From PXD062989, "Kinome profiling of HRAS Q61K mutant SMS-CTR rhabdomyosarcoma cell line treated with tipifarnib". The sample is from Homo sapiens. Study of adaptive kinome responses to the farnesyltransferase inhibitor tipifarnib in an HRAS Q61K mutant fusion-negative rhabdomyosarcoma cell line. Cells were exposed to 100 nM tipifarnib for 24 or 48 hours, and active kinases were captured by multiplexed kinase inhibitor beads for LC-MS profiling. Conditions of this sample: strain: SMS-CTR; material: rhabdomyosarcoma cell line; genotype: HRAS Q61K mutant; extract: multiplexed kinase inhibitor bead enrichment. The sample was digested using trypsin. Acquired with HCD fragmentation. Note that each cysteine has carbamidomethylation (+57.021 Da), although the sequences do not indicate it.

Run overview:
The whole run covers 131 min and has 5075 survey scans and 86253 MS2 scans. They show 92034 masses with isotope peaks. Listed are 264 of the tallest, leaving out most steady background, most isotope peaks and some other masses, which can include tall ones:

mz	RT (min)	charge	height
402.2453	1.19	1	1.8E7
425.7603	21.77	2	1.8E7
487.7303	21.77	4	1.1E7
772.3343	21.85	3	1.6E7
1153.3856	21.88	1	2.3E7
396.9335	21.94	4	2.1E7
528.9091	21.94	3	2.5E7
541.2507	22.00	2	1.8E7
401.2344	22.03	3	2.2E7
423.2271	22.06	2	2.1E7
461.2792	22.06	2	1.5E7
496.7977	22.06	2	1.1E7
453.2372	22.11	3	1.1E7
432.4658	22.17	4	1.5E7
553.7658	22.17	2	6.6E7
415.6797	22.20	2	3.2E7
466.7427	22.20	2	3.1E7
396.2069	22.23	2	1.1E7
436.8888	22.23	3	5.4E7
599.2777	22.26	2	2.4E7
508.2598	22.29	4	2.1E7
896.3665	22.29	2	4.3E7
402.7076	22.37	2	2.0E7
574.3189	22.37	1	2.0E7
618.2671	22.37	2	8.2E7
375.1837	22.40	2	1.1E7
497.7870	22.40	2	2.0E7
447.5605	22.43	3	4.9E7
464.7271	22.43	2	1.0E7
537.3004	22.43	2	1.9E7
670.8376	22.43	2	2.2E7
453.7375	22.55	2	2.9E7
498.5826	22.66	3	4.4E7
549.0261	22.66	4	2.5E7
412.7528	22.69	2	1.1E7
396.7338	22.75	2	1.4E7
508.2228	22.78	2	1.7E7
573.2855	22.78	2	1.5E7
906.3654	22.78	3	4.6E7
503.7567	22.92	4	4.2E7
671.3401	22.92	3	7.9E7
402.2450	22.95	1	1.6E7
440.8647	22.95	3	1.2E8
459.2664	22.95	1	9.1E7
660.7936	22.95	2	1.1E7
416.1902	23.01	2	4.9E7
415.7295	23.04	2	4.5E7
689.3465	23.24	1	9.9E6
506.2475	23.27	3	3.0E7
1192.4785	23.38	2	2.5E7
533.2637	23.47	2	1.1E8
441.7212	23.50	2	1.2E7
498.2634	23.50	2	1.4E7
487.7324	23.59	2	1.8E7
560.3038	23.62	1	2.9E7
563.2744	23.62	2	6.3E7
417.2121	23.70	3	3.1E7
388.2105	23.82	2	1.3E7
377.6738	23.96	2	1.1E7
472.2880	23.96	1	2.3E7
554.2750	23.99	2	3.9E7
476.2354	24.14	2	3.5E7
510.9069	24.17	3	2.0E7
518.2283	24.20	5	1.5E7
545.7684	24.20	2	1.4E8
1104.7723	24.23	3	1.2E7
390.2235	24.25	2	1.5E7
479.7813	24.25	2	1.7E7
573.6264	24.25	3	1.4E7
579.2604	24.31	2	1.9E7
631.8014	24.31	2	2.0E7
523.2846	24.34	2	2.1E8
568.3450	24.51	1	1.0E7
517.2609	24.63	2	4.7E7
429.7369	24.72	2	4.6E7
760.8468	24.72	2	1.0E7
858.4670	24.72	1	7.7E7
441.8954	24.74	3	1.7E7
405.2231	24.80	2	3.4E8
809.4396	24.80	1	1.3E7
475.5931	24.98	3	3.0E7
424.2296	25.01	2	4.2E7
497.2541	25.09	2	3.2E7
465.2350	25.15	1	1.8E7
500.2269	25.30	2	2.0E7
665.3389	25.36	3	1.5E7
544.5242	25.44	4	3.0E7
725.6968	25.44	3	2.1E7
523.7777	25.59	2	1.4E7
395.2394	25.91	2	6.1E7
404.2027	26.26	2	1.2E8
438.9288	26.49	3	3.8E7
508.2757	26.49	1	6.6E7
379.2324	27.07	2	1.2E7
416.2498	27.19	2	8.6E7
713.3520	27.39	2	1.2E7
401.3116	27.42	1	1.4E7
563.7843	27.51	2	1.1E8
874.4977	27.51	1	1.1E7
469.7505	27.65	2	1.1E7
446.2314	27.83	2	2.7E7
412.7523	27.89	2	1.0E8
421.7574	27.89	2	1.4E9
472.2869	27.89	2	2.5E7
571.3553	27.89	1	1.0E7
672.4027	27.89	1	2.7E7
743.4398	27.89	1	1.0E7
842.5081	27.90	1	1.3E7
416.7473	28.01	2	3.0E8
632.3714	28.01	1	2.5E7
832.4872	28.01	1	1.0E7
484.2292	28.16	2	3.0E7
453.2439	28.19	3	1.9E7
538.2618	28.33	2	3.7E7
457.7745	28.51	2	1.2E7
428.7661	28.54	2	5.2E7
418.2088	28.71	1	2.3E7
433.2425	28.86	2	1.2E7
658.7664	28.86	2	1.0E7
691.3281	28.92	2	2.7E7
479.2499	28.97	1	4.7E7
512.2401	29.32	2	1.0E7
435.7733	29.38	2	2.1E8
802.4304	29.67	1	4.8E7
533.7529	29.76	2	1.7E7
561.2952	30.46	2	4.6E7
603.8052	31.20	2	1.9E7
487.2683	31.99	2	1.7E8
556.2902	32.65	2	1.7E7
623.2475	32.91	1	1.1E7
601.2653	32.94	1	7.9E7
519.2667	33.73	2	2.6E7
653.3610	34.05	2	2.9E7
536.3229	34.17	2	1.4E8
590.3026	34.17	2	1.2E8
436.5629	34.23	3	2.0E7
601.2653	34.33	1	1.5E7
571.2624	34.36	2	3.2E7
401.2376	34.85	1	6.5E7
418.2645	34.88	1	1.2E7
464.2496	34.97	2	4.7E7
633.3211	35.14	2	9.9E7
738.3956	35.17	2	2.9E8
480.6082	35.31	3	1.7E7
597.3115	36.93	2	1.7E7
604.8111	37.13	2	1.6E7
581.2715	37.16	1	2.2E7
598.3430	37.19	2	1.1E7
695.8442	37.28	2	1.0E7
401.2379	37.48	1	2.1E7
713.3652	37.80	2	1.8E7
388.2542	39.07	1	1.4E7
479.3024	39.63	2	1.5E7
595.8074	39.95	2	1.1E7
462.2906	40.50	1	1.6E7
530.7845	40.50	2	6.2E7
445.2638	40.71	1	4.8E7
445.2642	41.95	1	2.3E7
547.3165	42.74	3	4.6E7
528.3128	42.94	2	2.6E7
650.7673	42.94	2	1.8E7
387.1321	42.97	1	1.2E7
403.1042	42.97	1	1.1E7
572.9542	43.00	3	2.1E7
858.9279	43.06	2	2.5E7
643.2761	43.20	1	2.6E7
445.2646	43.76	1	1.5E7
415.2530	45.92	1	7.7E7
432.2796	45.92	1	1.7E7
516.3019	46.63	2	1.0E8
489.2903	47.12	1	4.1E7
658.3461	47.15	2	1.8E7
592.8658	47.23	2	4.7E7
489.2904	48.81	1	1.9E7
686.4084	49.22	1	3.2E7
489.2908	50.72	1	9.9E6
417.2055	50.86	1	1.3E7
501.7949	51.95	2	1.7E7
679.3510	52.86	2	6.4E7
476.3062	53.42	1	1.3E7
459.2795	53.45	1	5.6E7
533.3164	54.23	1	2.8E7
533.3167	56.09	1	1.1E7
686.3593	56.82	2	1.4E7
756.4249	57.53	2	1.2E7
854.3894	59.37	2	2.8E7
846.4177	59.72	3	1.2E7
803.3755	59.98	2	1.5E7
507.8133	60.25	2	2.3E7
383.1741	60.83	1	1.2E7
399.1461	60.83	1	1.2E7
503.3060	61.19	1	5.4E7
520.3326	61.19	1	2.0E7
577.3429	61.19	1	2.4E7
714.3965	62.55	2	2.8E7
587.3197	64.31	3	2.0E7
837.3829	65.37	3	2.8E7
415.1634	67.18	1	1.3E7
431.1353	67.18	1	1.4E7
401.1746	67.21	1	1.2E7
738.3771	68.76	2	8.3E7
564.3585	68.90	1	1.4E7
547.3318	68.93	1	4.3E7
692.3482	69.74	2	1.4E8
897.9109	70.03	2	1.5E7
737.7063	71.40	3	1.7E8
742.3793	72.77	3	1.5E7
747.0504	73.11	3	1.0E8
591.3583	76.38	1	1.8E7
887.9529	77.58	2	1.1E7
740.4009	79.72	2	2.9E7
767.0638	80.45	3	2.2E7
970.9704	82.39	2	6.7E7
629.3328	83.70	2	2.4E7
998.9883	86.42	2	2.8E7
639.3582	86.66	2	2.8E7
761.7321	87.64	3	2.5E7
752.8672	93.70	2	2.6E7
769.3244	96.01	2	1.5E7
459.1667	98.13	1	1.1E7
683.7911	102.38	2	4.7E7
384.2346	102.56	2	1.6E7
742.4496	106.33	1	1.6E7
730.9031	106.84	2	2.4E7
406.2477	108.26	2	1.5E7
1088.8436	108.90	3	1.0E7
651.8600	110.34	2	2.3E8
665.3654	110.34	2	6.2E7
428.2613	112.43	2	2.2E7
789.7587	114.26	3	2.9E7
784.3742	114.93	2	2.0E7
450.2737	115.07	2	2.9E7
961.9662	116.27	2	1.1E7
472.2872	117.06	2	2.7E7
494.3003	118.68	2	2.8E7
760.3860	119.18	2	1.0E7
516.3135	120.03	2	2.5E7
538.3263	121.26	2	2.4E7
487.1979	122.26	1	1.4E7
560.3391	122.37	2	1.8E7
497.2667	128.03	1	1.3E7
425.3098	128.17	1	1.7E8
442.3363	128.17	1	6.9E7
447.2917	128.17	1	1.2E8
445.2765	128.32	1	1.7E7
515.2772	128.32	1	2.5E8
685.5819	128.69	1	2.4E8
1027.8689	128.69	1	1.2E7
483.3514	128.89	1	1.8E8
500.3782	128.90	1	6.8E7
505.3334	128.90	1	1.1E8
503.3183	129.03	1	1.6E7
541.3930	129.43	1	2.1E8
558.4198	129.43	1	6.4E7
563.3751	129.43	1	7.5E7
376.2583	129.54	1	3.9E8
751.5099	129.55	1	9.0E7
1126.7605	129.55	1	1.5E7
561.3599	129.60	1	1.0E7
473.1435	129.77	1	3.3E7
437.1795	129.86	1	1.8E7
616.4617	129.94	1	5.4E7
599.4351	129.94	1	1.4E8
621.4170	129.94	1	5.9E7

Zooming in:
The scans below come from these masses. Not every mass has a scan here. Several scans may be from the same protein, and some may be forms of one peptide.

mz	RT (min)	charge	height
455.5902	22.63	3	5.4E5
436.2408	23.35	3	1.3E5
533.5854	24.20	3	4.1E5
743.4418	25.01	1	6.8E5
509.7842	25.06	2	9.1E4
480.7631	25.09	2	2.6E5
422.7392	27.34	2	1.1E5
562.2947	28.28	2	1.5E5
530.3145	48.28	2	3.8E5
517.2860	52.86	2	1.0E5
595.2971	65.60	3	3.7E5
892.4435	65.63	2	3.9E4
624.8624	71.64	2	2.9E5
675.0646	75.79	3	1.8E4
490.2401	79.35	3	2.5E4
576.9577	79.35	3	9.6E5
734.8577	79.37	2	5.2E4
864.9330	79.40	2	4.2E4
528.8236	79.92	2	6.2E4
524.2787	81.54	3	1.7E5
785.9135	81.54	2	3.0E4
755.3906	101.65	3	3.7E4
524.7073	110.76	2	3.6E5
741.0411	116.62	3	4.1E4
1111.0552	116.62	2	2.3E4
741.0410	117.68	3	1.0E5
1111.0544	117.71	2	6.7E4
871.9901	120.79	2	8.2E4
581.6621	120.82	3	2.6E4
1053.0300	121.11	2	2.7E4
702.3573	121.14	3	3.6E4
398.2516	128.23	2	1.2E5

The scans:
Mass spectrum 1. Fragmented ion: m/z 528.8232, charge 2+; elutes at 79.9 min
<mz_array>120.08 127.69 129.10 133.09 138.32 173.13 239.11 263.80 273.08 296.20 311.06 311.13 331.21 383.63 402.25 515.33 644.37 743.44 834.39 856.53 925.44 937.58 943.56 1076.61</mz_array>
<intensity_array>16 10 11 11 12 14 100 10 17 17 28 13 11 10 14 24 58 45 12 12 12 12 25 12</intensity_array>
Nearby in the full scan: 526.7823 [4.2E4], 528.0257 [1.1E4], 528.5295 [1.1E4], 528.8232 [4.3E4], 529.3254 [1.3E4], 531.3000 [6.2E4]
What each peak is: a2 at 173.13, b3-H2O at 296.20, y3 at 331.21, y4 at 402.25, y5 at 515.33, y6 at 644.37, y7 at 743.44, y8 at 856.53, y9 at 943.56
Sequence: LSLVELAVGR
Probability correct: 99%
Lower-ranked matches: nothing close
Protein: Dual specificity mitogen-activated protein kinase kinase 2 (MAP2K2, P36507)

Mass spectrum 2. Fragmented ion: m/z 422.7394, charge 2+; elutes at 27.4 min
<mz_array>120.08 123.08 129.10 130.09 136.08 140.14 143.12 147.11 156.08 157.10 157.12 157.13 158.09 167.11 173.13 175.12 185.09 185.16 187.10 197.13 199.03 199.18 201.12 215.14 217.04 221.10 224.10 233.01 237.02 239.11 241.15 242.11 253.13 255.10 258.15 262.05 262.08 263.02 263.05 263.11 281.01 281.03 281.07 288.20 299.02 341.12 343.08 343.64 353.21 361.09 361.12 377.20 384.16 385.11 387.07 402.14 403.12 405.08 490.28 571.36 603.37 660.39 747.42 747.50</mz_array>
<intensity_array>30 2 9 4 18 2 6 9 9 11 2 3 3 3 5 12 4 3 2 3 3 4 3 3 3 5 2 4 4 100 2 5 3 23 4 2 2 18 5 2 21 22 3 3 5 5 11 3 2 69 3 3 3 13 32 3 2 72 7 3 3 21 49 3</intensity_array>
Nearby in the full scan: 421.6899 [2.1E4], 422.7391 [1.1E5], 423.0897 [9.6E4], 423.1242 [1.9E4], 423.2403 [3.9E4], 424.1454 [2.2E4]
What each peak is: a2 at 157.10, y1-NH3 at 158.09, y1 at 175.12, b2 at 185.09, b3-H2O at 224.10, b3 at 242.11, y3 at 377.20, y4 at 490.28, y5 at 603.37, y6 at 660.39, y7 at 747.42
Sequence: PSGLIMAR
Probability correct: 99%
Lower-ranked matches: nothing close
Protein: Dual specificity mitogen-activated protein kinase kinase 2 (MAP2K2, P36507)

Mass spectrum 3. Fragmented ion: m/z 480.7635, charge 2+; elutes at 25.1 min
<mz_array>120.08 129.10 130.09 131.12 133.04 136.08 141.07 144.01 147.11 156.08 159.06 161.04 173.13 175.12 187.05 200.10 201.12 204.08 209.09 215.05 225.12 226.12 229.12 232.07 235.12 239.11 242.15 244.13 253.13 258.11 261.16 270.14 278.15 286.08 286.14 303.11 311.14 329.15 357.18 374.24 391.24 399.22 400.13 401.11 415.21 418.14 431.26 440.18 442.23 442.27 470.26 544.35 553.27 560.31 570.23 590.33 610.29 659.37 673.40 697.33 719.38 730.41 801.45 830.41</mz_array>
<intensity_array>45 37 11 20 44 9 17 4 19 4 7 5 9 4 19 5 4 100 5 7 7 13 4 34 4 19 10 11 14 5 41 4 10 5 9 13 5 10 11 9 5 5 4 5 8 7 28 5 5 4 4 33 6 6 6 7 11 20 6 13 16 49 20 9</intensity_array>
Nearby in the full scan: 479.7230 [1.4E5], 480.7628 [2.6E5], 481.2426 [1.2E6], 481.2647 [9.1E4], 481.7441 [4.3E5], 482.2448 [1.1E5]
What each peak is: y1-H2O at 129.10, y1-NH3 at 130.09, y1 at 147.11, b2-NH3 at 225.12, b2 at 242.15, y2 at 278.15, y3 at 391.24, y7-H2O++ at 415.21, b4 at 442.23, y5 at 590.33, y6 at 719.38, y7-NH3 at 830.41
Sequence: LQEAQIMK
Probability correct: 90%
Lower-ranked matches: nothing close
Protein: Tyrosine-protein kinase Yes (YES1, P07947)

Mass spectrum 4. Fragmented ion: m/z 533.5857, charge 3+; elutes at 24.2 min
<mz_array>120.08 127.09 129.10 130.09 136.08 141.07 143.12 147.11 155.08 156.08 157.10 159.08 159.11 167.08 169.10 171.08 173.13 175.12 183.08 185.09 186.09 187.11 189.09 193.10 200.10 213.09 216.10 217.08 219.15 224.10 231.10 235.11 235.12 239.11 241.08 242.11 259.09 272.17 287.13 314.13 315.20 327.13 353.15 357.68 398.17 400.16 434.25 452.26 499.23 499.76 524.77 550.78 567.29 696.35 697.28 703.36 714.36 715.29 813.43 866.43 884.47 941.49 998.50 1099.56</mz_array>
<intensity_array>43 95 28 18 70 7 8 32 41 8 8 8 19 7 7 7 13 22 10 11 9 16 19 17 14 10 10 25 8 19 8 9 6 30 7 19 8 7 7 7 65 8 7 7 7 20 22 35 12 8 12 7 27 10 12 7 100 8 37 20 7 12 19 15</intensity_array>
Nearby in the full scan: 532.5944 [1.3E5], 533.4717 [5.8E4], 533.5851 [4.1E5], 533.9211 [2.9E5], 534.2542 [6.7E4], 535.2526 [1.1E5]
What each peak is: imm(F) at 120.08, a2 at 127.09, y1-H2O at 129.10, y1-NH3 at 130.09, internal TG-H2O at 141.07, y1 at 147.11, b2 at 155.08, internal PS-CO at 157.10, internal TG at 159.08, internal PS-H2O at 167.08, internal PA at 169.10, internal PS at 185.09, internal GGA at 186.09, internal SE-CO at 189.09, internal ET-H2O at 213.09, internal TGG at 216.10, internal SE at 217.08, b3-H2O at 224.10, internal ET at 231.10, internal HP at 235.12, internal EE-H2O at 241.08, b3 at 242.11, internal EE at 259.09, internal TGGA at 287.13, internal PSE at 314.13, y3 at 315.20, b4-H2O at 353.15, y6++ at 357.68, internal FDH at 400.16, y4-H2O at 434.25, y4 at 452.26, internal VFDH at 499.23, y10++ at 499.76, y5 at 567.29, y6-H2O at 696.35, b8-H2O at 697.28, y6 at 714.36, b8 at 715.29, y7 at 813.43, y8 at 884.47, y9 at 941.49, y10 at 998.50, y11 at 1099.56
Sequence: GPSEETGGAVFDHPAK
Probability correct: 99%
Lower-ranked matches: nothing close
Protein: Cyclin-T1 (CCNT1, O60563)

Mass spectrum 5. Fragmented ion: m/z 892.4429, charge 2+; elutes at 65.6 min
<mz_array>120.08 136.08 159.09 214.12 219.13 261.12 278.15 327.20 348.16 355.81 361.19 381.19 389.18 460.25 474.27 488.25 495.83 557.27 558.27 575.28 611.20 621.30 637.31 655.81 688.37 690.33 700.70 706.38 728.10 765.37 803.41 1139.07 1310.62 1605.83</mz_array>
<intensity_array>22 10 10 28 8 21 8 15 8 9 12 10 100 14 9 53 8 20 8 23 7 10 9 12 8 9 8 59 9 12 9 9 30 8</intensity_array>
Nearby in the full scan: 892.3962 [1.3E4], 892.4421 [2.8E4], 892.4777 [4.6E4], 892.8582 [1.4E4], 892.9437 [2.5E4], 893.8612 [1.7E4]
What each peak is: imm(F) at 120.08, imm(W) at 159.09, b3 at 214.12, b4 at 327.20, b5 at 474.27, y4-NH3 at 558.27, y4 at 575.28, internal PGTDHI at 621.30, y11++ at 655.81, y5 at 690.33, y6 at 803.41, y11 at 1310.62
Sequence: GGVLFPGTDHIDQWNK
Probability correct: 90%
Lower-ranked matches: nothing close
Protein: a variant or close relative of Mitogen-activated protein kinase 8 (MAPK8, P45983)

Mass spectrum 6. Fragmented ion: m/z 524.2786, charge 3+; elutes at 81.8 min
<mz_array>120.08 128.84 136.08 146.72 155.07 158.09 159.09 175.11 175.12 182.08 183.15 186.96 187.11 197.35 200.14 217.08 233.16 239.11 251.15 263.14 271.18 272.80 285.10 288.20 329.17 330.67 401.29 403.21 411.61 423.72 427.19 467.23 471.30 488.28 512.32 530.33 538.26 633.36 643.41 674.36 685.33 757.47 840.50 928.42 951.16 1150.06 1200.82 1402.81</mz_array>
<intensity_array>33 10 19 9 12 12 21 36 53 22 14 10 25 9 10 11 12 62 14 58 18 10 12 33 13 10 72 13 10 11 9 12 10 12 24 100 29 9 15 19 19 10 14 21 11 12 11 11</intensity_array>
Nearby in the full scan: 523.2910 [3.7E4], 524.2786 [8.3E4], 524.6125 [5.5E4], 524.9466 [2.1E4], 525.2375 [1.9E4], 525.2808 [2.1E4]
What each peak is: imm(F) at 120.08, y1-NH3 at 158.09, y1 at 175.12, b2 at 217.08, internal LH at 251.15, y2-NH3 at 271.18, y2 at 288.20, y3 at 401.29, b4 at 467.23, y4-H2O at 512.32, y4 at 530.33, b5 at 538.26, y5 at 643.41, b6 at 685.33, y6 at 757.47, b8 at 928.42
Sequence: TDLHAFENLEIIR
Probability correct: 99%
Lower-ranked matches: nothing close
Protein: Epidermal growth factor receptor (EGFR, P00533)

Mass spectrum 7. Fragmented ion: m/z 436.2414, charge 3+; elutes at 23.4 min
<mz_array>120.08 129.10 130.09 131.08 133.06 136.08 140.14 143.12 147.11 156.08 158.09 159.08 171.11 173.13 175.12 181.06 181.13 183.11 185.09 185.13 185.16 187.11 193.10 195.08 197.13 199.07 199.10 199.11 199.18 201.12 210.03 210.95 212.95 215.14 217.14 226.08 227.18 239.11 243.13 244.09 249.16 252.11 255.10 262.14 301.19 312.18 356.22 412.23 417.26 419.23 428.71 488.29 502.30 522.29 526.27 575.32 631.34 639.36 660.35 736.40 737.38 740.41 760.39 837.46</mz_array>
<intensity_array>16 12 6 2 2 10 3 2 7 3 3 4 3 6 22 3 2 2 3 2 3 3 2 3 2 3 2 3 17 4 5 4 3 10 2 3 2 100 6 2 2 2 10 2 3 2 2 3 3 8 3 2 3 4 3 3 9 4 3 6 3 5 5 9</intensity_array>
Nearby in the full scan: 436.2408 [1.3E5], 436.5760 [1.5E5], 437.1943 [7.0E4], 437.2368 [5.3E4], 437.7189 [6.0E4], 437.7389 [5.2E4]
What each peak is: y1-H2O at 129.10, y1-NH3 at 130.09, y1 at 147.11, a2 at 199.18, b2 at 227.18, b3 at 356.22, y3 at 412.23, y7++ at 419.23, y4 at 526.27, y5 at 639.36, y6 at 740.41, y7 at 837.46
Sequence: LLENPTINHQK
Probability correct: 99%
Lower-ranked matches: nothing close
Protein: Condensin complex subunit 1 (NCAPD2, Q15021)

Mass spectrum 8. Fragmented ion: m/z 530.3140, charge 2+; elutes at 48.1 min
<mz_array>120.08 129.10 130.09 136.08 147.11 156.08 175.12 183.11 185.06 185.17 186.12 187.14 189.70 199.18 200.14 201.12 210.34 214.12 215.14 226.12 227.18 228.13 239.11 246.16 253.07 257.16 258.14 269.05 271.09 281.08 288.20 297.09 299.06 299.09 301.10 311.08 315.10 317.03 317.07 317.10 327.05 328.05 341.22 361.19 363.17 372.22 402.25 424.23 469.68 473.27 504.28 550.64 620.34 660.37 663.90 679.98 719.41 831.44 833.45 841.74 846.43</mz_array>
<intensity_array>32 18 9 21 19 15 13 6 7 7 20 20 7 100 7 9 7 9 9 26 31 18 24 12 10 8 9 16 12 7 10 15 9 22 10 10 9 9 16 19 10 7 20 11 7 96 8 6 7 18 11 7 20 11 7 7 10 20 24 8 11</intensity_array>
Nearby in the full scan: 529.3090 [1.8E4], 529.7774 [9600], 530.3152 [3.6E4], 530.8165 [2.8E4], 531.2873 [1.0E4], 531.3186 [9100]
What each peak is: imm(F) at 120.08, y1-H2O at 129.10, y1-NH3 at 130.09, y1 at 147.11, internal NV-CO at 186.12, a2 at 199.18, internal NV at 214.12, internal PQ at 226.12, b2 at 227.18, y4-H2O++ at 228.13, y2-H2O at 257.16, y2-NH3 at 258.14, b3 at 341.22, internal NVF at 361.19, y3 at 372.22, y4 at 473.27, y5 at 620.34, y6 at 719.41, y7 at 833.45
Sequence: LLNVFTPQK
Probability correct: 99%
Lower-ranked matches: nothing close
Protein: Mitogen-activated protein kinase 8 (MAPK8, P45983) (or a close relative)

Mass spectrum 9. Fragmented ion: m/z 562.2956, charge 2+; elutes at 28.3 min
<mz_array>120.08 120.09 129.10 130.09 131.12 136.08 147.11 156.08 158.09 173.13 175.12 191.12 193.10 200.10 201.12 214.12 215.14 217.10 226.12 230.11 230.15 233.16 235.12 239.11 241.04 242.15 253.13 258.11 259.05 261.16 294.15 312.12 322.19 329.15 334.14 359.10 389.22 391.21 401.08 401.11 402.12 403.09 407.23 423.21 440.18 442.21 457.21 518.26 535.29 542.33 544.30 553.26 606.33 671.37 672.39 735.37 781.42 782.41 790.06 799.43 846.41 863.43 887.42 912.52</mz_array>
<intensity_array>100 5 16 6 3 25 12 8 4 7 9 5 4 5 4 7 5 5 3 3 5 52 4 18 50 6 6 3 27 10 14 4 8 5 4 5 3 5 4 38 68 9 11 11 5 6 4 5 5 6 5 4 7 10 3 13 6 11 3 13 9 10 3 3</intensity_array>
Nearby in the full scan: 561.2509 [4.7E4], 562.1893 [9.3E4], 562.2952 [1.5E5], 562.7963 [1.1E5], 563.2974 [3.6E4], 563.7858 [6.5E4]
What each peak is: imm(F) at 120.08, y1-H2O at 129.10, y1-NH3 at 130.09, y1 at 147.11, y2-CH4SO at 230.15, a2 at 233.16, b2 at 261.16, y2 at 294.15, internal QEA at 329.15, b3 at 389.22, y3 at 407.23, y7-H2O++ at 423.21, internal QEAQ at 457.21, b4 at 518.26, y4 at 535.29, y5-CH4SO at 542.33, y5 at 606.33, y6-CH4SO at 671.37, y6 at 735.37, y7-CH4SO at 799.43, y7-NH3 at 846.41, y7 at 863.43, y8-CH4SO at 912.52
Sequence: FLQEAQIM(+15.99)K
Probability correct: 99%
Lower-ranked matches: nothing close
Protein: Tyrosine-protein kinase Yes (YES1, P07947)

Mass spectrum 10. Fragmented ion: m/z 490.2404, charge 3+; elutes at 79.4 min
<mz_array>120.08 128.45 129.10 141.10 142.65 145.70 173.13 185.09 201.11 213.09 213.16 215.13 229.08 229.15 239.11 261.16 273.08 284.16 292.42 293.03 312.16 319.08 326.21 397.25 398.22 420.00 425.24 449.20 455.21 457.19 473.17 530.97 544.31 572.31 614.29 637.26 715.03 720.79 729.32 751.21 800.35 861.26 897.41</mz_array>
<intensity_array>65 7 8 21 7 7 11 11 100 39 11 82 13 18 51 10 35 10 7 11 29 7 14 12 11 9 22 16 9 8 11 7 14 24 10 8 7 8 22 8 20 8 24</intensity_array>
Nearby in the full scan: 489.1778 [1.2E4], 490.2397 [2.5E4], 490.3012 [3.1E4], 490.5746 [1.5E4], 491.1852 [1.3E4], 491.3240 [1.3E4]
What each peak is: imm(F) at 120.08, y1-H2O at 129.10, a2 at 185.09, b2 at 213.09, y2 at 261.16, a3 at 284.16, b3 at 312.16, a4 at 397.25, y3 at 398.22, b4 at 425.24, y8++ at 449.20, a5 at 544.31, b5 at 572.31, y5 at 614.29, internal PADSEH at 637.26, y6 at 729.32, y7 at 800.35, y8 at 897.41
Sequence: PDVLFPADSEHNK
Probability correct: 99%
Lower-ranked matches: nothing close
Protein: Mitogen-activated protein kinase 8 (MAPK8, P45983)

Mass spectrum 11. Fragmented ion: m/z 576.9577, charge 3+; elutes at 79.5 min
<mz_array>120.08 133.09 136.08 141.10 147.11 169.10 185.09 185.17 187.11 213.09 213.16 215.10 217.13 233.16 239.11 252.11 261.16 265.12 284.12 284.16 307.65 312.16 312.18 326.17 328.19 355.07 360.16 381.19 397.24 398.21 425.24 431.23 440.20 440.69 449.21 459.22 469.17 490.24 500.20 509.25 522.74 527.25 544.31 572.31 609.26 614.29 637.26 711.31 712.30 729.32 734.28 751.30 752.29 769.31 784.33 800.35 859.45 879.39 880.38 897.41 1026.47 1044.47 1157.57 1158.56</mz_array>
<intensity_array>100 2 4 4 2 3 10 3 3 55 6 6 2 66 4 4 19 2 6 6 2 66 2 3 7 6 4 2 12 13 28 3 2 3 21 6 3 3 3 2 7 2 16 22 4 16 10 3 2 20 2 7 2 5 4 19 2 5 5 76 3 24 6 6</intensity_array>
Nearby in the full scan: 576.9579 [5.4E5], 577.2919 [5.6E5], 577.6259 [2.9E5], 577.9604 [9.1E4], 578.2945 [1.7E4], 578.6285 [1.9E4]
Compared with scan 10, the neutral mass is about 260.15 Da heavier. The two peak together, so the shorter may have broken off the longer in the ion source. The peaks in common include that scan's y3, y5, y6, y7, y8 and y8++. Moved by the same mass: that scan's b3 to 572.31 (b5 here).
What each peak is: imm(F) at 120.08, internal PA-CO at 141.10, y1 at 147.11, internal PA at 169.10, internal PD-CO at 185.09, internal VL-CO at 185.17, internal DV-CO at 187.11, internal PD at 213.09, internal VL at 213.16, internal DV at 215.10, a2 at 233.16, internal HN at 252.11, b2 at 261.16, internal PAD at 284.12, y5++ at 307.65, internal PDV at 312.16, internal DVL at 328.19, internal FPD at 360.16, y3-NH3 at 381.19, y3 at 398.21, internal PDVL at 425.24, y8-H2O++ at 440.20, y8-NH3++ at 440.69, y8++ at 449.21, internal FPDV at 459.22, internal DSEH at 469.17, y13+++ at 490.24, internal PADSE at 500.20, y4-H2O at 509.25, y9++ at 522.74, y4 at 527.25, a5 at 544.31, b5 at 572.31, y5 at 614.29, internal PADSEH at 637.26, y6-H2O at 711.31, y6-NH3 at 712.30, y6 at 729.32, y7 at 800.35, y8-H2O at 879.39, y8-NH3 at 880.38, y8 at 897.41, y9-H2O at 1026.47, y9 at 1044.47, y10 at 1157.57
Sequence: LFPDVLFPADSEHNK
Probability correct: 99%
Lower-ranked matches: nothing close
Protein: Mitogen-activated protein kinase 8 (MAPK8, P45983)

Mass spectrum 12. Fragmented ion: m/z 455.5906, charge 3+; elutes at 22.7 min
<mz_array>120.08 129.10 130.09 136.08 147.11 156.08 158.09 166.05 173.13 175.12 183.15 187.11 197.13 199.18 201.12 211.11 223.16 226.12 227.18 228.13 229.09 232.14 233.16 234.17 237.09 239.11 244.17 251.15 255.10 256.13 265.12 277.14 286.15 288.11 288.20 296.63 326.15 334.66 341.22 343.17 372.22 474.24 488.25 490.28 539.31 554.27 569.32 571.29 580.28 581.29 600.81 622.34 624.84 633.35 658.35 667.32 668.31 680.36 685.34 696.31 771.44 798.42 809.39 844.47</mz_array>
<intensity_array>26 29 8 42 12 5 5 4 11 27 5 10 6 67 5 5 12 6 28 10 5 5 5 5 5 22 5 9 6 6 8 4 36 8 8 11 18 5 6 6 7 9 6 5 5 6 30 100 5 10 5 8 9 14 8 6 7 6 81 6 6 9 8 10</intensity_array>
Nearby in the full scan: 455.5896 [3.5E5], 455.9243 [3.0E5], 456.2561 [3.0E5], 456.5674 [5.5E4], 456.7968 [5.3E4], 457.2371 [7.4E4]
What each peak is: y1-NH3 at 158.09, y1 at 175.12, b2-NH3 at 211.11, b2 at 228.13, y4 at 490.28, y10++ at 569.32, y11-NH3++ at 624.84, y11++ at 633.35, y8 at 844.47
Sequence: VQHRPSGLIMAR
Probability correct: 90%
Lower-ranked matches: nothing close
Protein: Dual specificity mitogen-activated protein kinase kinase 2 (MAP2K2, P36507)

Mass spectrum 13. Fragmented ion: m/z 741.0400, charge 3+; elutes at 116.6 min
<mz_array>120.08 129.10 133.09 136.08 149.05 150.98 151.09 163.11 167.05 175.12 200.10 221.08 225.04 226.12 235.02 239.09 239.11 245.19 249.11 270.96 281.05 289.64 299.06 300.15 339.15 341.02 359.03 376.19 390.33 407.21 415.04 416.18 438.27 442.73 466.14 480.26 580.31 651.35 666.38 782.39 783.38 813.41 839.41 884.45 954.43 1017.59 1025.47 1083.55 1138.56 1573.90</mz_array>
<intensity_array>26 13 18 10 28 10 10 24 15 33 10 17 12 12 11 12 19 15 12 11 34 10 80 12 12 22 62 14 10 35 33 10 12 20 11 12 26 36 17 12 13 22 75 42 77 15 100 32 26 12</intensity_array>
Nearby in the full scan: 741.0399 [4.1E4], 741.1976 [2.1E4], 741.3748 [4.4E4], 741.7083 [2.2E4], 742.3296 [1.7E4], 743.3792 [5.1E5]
What each peak is: imm(Y) at 136.08, y1 at 175.12, internal AQ at 200.10, internal PQ at 226.12, internal IAD at 300.15, internal PQLV at 438.27, y4 at 580.31, y5 at 651.35, b6 at 666.38, y6 at 782.39, b7 at 813.41, y7 at 839.41, b8 at 884.45, y8 at 954.43, y9 at 1025.47, b10 at 1083.55, y10 at 1138.56
Sequence: LPQLVDM(+15.99)AAQIADGMAYIER
Probability correct: 98%
Lower-ranked matches: nothing close
Protein: Tyrosine-protein kinase Yes (YES1, P07947)

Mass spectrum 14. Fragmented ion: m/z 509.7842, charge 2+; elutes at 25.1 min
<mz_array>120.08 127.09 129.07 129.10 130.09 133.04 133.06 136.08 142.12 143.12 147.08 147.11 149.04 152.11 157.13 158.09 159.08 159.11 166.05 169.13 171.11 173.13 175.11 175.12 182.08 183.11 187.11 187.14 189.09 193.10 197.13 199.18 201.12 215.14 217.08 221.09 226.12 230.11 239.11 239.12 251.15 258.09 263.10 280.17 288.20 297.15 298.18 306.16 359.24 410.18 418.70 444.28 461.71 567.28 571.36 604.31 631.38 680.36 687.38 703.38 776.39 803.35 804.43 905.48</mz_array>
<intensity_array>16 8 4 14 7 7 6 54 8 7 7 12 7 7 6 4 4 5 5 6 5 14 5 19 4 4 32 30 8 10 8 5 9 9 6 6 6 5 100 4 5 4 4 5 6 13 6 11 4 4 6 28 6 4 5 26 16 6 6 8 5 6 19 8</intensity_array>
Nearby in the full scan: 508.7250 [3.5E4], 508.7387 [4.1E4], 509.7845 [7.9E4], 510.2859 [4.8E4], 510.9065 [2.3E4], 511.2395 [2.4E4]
What each peak is: y1-H2O at 129.10, y1-NH3 at 130.09, imm(C(cam)) at 133.04, y1 at 147.11, a2 at 187.14, b2-H2O at 197.13, b2 at 215.14, b3-H2O at 298.18, y4 at 444.28, y5 at 604.31, y6 at 703.38, y7 at 804.43, y8 at 905.48
Sequence: LTTVCPTVK
Probability correct: 99%
Lower-ranked matches: nothing close
Protein: Tyrosine-protein kinase Yes (YES1, P07947)

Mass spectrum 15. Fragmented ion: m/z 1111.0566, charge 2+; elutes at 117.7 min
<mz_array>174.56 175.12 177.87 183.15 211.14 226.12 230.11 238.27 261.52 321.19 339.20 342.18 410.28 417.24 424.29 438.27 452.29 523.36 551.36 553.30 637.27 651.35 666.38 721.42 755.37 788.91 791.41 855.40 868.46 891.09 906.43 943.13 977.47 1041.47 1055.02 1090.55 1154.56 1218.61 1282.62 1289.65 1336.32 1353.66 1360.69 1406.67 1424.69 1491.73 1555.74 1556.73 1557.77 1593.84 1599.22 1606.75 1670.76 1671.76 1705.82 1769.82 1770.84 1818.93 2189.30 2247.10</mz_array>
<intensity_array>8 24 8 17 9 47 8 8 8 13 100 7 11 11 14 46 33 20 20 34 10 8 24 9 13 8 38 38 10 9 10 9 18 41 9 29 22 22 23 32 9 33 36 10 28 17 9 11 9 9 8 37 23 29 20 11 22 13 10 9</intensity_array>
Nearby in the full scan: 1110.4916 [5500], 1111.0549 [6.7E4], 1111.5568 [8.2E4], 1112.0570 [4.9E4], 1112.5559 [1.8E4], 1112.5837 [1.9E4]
Same neutral mass as scan 13, in a different charge state. A modification may sit on another residue here, which would move the fragments between the two sites. Shared peaks include that scan's b6, y1 and y5.
What each peak is: y1 at 175.12, a2 at 183.15, b2 at 211.14, internal PQ at 226.12, b3-H2O at 321.19, b3 at 339.20, y3 at 417.24, a4 at 424.29, internal PQLV at 438.27, b4 at 452.29, a5 at 523.36, b5 at 551.36, internal PQLVD at 553.30, y5 at 651.35, b6 at 666.38, y7-CH4SO at 791.41, y7 at 855.40, b8 at 868.46, y8-CH4SO at 906.43, y9-CH4SO at 977.47, y9 at 1041.47, y10-CH4SO at 1090.55, y10 at 1154.56, y11-CH4SO at 1218.61, y11 at 1282.62, y12-CH4SO at 1289.65, y12 at 1353.66, y13-CH4SO at 1360.69, y13 at 1424.69, y14-CH4SO at 1491.73, y14 at 1555.74, y14 13C at 1556.73, y15-CH4SO at 1606.75, y15 at 1670.76, y15 13C at 1671.76, y16-CH4SO at 1705.82, y16 at 1769.82, y16 13C at 1770.84
Sequence: LPQLVDMAAQIADGM(+15.99)AYIER
Probability correct: 99%
Lower-ranked matches: nothing close
Protein: Tyrosine-protein kinase Yes (YES1, P07947)

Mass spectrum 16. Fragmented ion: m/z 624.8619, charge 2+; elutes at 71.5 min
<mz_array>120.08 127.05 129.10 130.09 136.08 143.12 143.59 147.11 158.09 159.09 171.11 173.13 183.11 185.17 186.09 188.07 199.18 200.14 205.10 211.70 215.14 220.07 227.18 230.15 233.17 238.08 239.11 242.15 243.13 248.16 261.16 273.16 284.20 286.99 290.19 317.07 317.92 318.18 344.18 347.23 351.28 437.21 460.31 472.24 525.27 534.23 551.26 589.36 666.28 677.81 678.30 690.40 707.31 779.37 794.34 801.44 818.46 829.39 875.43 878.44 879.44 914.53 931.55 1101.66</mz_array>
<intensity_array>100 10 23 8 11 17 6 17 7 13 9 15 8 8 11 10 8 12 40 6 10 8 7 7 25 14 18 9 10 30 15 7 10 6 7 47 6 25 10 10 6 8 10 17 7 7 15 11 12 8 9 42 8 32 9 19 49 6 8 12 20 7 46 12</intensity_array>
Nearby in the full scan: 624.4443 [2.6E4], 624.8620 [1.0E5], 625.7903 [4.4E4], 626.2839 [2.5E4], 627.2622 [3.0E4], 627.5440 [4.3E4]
What each peak is: imm(F) at 120.08, y1-H2O at 129.10, y1-NH3 at 130.09, internal GI-CO at 143.12, y1 at 147.11, internal GI at 171.11, internal IL-CO at 199.18, b2 at 205.10, internal EL-CO at 215.14, internal IL at 227.18, y2-H2O at 230.15, internal LQ at 242.15, internal EL at 243.13, y2 at 248.16, internal GIL at 284.20, a3 at 290.19, b3 at 318.18, internal TEL at 344.18, y3 at 347.23, y4 at 460.31, internal LQTE at 472.24, y5 at 589.36, y6 at 690.40, y7-NH3 at 801.44, y7 at 818.46, y8-NH3 at 914.53, y8 at 931.55, y10 at 1101.66
Sequence: FGILQTELVTK
Probability correct: 99%
Lower-ranked matches: nothing close
Protein: Tyrosine-protein kinase Yes (YES1, P07947)

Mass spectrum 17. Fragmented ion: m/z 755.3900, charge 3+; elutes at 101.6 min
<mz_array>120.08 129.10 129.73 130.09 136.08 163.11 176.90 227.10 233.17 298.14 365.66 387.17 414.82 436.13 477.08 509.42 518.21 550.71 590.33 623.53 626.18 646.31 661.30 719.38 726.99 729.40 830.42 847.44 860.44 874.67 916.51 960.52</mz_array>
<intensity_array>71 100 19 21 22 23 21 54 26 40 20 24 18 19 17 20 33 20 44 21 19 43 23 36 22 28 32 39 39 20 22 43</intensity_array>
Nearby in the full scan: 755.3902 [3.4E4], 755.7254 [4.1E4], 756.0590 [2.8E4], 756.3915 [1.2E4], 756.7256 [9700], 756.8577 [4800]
What each peak is: imm(F) at 120.08, y1-H2O at 129.10, y1-NH3 at 130.09, internal PEA at 298.14, internal PGTM at 387.17, internal PGTMM at 518.21, y5 at 590.33, y6 at 719.38, b7 at 729.40, y7-NH3 at 830.42, y7 at 847.44, b8 at 860.44, y8 at 960.52
Sequence: TLKPGTMMPEAFLQEAQIMK
Probability correct: 90%
Lower-ranked matches: nothing close
Protein: Tyrosine-protein kinase Yes (YES1, P07947)

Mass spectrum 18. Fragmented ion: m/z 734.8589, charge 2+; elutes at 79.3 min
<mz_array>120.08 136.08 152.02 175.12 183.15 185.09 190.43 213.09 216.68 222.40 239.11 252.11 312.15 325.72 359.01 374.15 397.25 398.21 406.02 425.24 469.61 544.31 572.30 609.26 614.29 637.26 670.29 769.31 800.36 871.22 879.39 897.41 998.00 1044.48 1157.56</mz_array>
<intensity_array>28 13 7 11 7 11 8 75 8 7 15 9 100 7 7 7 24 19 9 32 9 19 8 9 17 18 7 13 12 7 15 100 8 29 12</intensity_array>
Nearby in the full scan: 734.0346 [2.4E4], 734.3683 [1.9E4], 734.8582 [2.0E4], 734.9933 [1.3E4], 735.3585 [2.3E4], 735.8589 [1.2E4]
The same neutral mass as scan 10, in a different charge state and at about the same time. Shared peaks include that scan's b2, b3, b4, b5, y3, y5, y7 and y8.
What each peak is: imm(F) at 120.08, a2 at 185.09, b2 at 213.09, internal HN at 252.11, b3 at 312.15, a4 at 397.25, y3 at 398.21, b4 at 425.24, a5 at 544.31, b5 at 572.30, y5 at 614.29, internal PADSEH at 637.26, y7 at 800.36, y8-H2O at 879.39, y8 at 897.41, y9 at 1044.48, y10 at 1157.56
Sequence: PDVLFPADSEHNK
Probability correct: 99%
Lower-ranked matches: nothing close
Protein: Mitogen-activated protein kinase 8 (MAPK8, P45983)

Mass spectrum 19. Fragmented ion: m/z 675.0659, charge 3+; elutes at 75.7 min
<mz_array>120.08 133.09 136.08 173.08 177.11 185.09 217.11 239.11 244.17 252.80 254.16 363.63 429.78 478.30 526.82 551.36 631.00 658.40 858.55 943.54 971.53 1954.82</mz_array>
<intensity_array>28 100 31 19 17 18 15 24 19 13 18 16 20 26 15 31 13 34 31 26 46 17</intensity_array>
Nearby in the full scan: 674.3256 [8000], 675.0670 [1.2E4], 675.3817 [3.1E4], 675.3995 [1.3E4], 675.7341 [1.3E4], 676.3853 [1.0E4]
What each peak is: internal PS at 185.09, y2 at 244.17, b2 at 254.16, y8++ at 429.78, y9++ at 478.30, y10++ at 526.82, y5 at 551.36, b6 at 658.40, y8 at 858.55, a9 at 943.54, b9 at 971.53
Sequence: PRPPPLPSEPPPPLPPLPK
Probability correct: 90%
Lower-ranked matches: nothing close
Protein: Cyclin-T1 (CCNT1, O60563)

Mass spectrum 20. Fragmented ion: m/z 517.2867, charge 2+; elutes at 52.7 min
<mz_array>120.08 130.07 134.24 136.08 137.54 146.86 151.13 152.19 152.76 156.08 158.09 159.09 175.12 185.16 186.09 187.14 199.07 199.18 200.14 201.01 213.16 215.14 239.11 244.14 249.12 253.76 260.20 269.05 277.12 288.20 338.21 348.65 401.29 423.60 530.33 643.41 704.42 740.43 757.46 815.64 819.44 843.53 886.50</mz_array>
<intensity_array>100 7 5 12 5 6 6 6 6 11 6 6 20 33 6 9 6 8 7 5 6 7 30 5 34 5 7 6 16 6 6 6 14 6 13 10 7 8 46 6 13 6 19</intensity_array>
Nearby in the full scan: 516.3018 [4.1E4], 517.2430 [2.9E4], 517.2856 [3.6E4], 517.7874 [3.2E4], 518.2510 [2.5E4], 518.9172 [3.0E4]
Relative to scan 6, this peptide measures about 537.26 Da lighter. Shared peaks include scan 6's y1, y2, y3, y4, y5 and y6.
What each peak is: imm(F) at 120.08, y1-NH3 at 158.09, y1 at 175.12, a2 at 249.12, b2 at 277.12, y2 at 288.20, y3 at 401.29, y4 at 530.33, y5 at 643.41, y6-NH3 at 740.43, y6 at 757.46, y7 at 886.50
Sequence: FENLEIIR
Probability correct: 99%
Lower-ranked matches: nothing close
Protein: Epidermal growth factor receptor (EGFR, P00533)

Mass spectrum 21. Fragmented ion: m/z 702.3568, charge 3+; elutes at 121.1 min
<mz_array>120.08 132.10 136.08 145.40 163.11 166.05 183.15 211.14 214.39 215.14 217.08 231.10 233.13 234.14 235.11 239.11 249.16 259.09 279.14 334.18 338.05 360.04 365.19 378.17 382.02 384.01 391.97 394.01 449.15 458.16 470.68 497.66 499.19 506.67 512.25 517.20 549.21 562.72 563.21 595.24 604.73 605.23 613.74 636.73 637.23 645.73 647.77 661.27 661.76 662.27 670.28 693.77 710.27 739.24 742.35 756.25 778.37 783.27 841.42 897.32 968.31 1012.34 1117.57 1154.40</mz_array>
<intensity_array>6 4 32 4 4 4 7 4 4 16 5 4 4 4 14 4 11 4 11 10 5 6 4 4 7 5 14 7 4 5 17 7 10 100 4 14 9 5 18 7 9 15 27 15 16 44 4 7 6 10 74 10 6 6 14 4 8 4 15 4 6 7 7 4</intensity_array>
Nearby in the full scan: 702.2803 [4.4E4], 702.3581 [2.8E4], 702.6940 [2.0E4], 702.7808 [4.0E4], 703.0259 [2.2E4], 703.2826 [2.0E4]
What each peak is: imm(F) at 120.08, imm(Y) at 136.08, y2 at 234.14, b2 at 235.11, b3 at 334.18, y3 at 365.19, y4 at 512.25, y6 at 742.35, b7 at 778.37, y7 at 841.42, y9 at 1117.57
Sequence: YAVVSEEPIYIVTEFMSK
Probability correct: 95%
Lower-ranked matches: nothing close
Protein: Tyrosine-protein kinase Yes (YES1, P07947)

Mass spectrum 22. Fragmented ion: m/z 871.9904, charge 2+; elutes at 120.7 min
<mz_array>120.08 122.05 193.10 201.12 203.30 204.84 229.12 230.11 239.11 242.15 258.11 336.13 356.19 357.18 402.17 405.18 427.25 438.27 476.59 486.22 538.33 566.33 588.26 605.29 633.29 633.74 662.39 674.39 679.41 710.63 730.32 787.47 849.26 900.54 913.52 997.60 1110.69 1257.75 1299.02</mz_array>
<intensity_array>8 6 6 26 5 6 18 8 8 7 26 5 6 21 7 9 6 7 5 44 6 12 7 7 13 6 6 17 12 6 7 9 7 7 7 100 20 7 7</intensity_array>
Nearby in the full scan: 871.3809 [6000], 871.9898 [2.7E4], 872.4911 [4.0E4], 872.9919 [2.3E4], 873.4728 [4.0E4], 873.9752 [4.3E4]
What each peak is: imm(F) at 120.08, a2 at 201.12, b2 at 229.12, internal QE-CO at 230.11, internal LQ at 242.15, internal QE at 258.11, internal INQ at 356.19, b3 at 357.18, internal QEF at 405.18, internal PLIN at 438.27, b4 at 486.22, internal PLINQ at 566.33, a5 at 605.29, b5 at 633.29, y6 at 674.39, internal PLINQI at 679.41, y7 at 787.47, y8 at 900.54, y9 at 997.60, y10 at 1110.69, y11 at 1257.75
Sequence: DLQEFIPLINQITAK
Probability correct: 99%
Lower-ranked matches: nothing close
Protein: Exportin-T (XPOT, O43592)

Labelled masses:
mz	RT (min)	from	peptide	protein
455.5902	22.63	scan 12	VQHRPSGLIMAR	MAP2K2
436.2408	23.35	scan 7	LLENPTINHQK	NCAPD2
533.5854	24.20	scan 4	GPSEETGGAVFDHPAK	CCNT1
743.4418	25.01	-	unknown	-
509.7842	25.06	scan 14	LTTVCPTVK	YES1
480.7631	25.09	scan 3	LQEAQIMK	YES1
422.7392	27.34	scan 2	PSGLIMAR	MAP2K2
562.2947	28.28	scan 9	FLQEAQIM(+15.99)K	YES1
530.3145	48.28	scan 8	LLNVFTPQK	MAPK8 (or a close relative)
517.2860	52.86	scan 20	FENLEIIR	EGFR
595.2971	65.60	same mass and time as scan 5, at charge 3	GGVLFPGTDHIDQWNK	a variant or close relative of MAPK8
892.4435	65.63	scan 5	GGVLFPGTDHIDQWNK	a variant or close relative of MAPK8
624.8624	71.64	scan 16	FGILQTELVTK	YES1
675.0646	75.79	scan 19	PRPPPLPSEPPPPLPPLPK	CCNT1
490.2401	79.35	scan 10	PDVLFPADSEHNK	MAPK8
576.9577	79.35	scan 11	LFPDVLFPADSEHNK	MAPK8
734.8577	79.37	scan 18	PDVLFPADSEHNK	MAPK8
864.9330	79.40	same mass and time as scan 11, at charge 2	LFPDVLFPADSEHNK	MAPK8
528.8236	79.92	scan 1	LSLVELAVGR	MAP2K2
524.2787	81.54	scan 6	TDLHAFENLEIIR	EGFR
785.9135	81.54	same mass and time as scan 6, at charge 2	TDLHAFENLEIIR	EGFR
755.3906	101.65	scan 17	TLKPGTMMPEAFLQEAQIMK	YES1
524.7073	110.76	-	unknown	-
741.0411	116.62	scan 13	LPQLVDM(+15.99)AAQIADGMAYIER	YES1
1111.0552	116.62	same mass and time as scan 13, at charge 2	LPQLVDM(+15.99)AAQIADGMAYIER	YES1
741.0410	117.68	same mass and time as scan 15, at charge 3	LPQLVDMAAQIADGM(+15.99)AYIER	YES1
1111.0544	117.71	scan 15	LPQLVDMAAQIADGM(+15.99)AYIER	YES1
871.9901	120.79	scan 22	DLQEFIPLINQITAK	XPOT
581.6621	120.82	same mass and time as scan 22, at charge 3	DLQEFIPLINQITAK	XPOT
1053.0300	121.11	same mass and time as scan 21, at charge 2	YAVVSEEPIYIVTEFMSK	YES1
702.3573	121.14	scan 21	YAVVSEEPIYIVTEFMSK	YES1
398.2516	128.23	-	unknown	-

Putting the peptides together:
- Scans 1, 2 and 12: 3 peptides of Dual specificity mitogen-activated protein kinase kinase 2 (MAP2K2, P36507). These scans cover residues 89-100 and 255-264 of its 400 residues.
- Scans 3, 9, 13, 14, 15, 16, 17 and 21: 7 peptides of Tyrosine-protein kinase Yes (YES1, P07947). These scans cover residues 251-259, 306-325, 336-353, 370-389 and 458-468 of its 543 residues.
- Scans 4 and 19: 2 peptides of Cyclin-T1 (CCNT1, O60563). These scans cover residues 575-590 and 708-726 of its 726 residues.
- Scans 5, 8, 10, 11 and 18: 4 peptides of Mitogen-activated protein kinase 8 (MAPK8, P45983) or of its close relatives.
- Scans 6 and 20: 2 peptides of Epidermal growth factor receptor (EGFR, P00533). These scans cover residues 415-427 of its 1210 residues.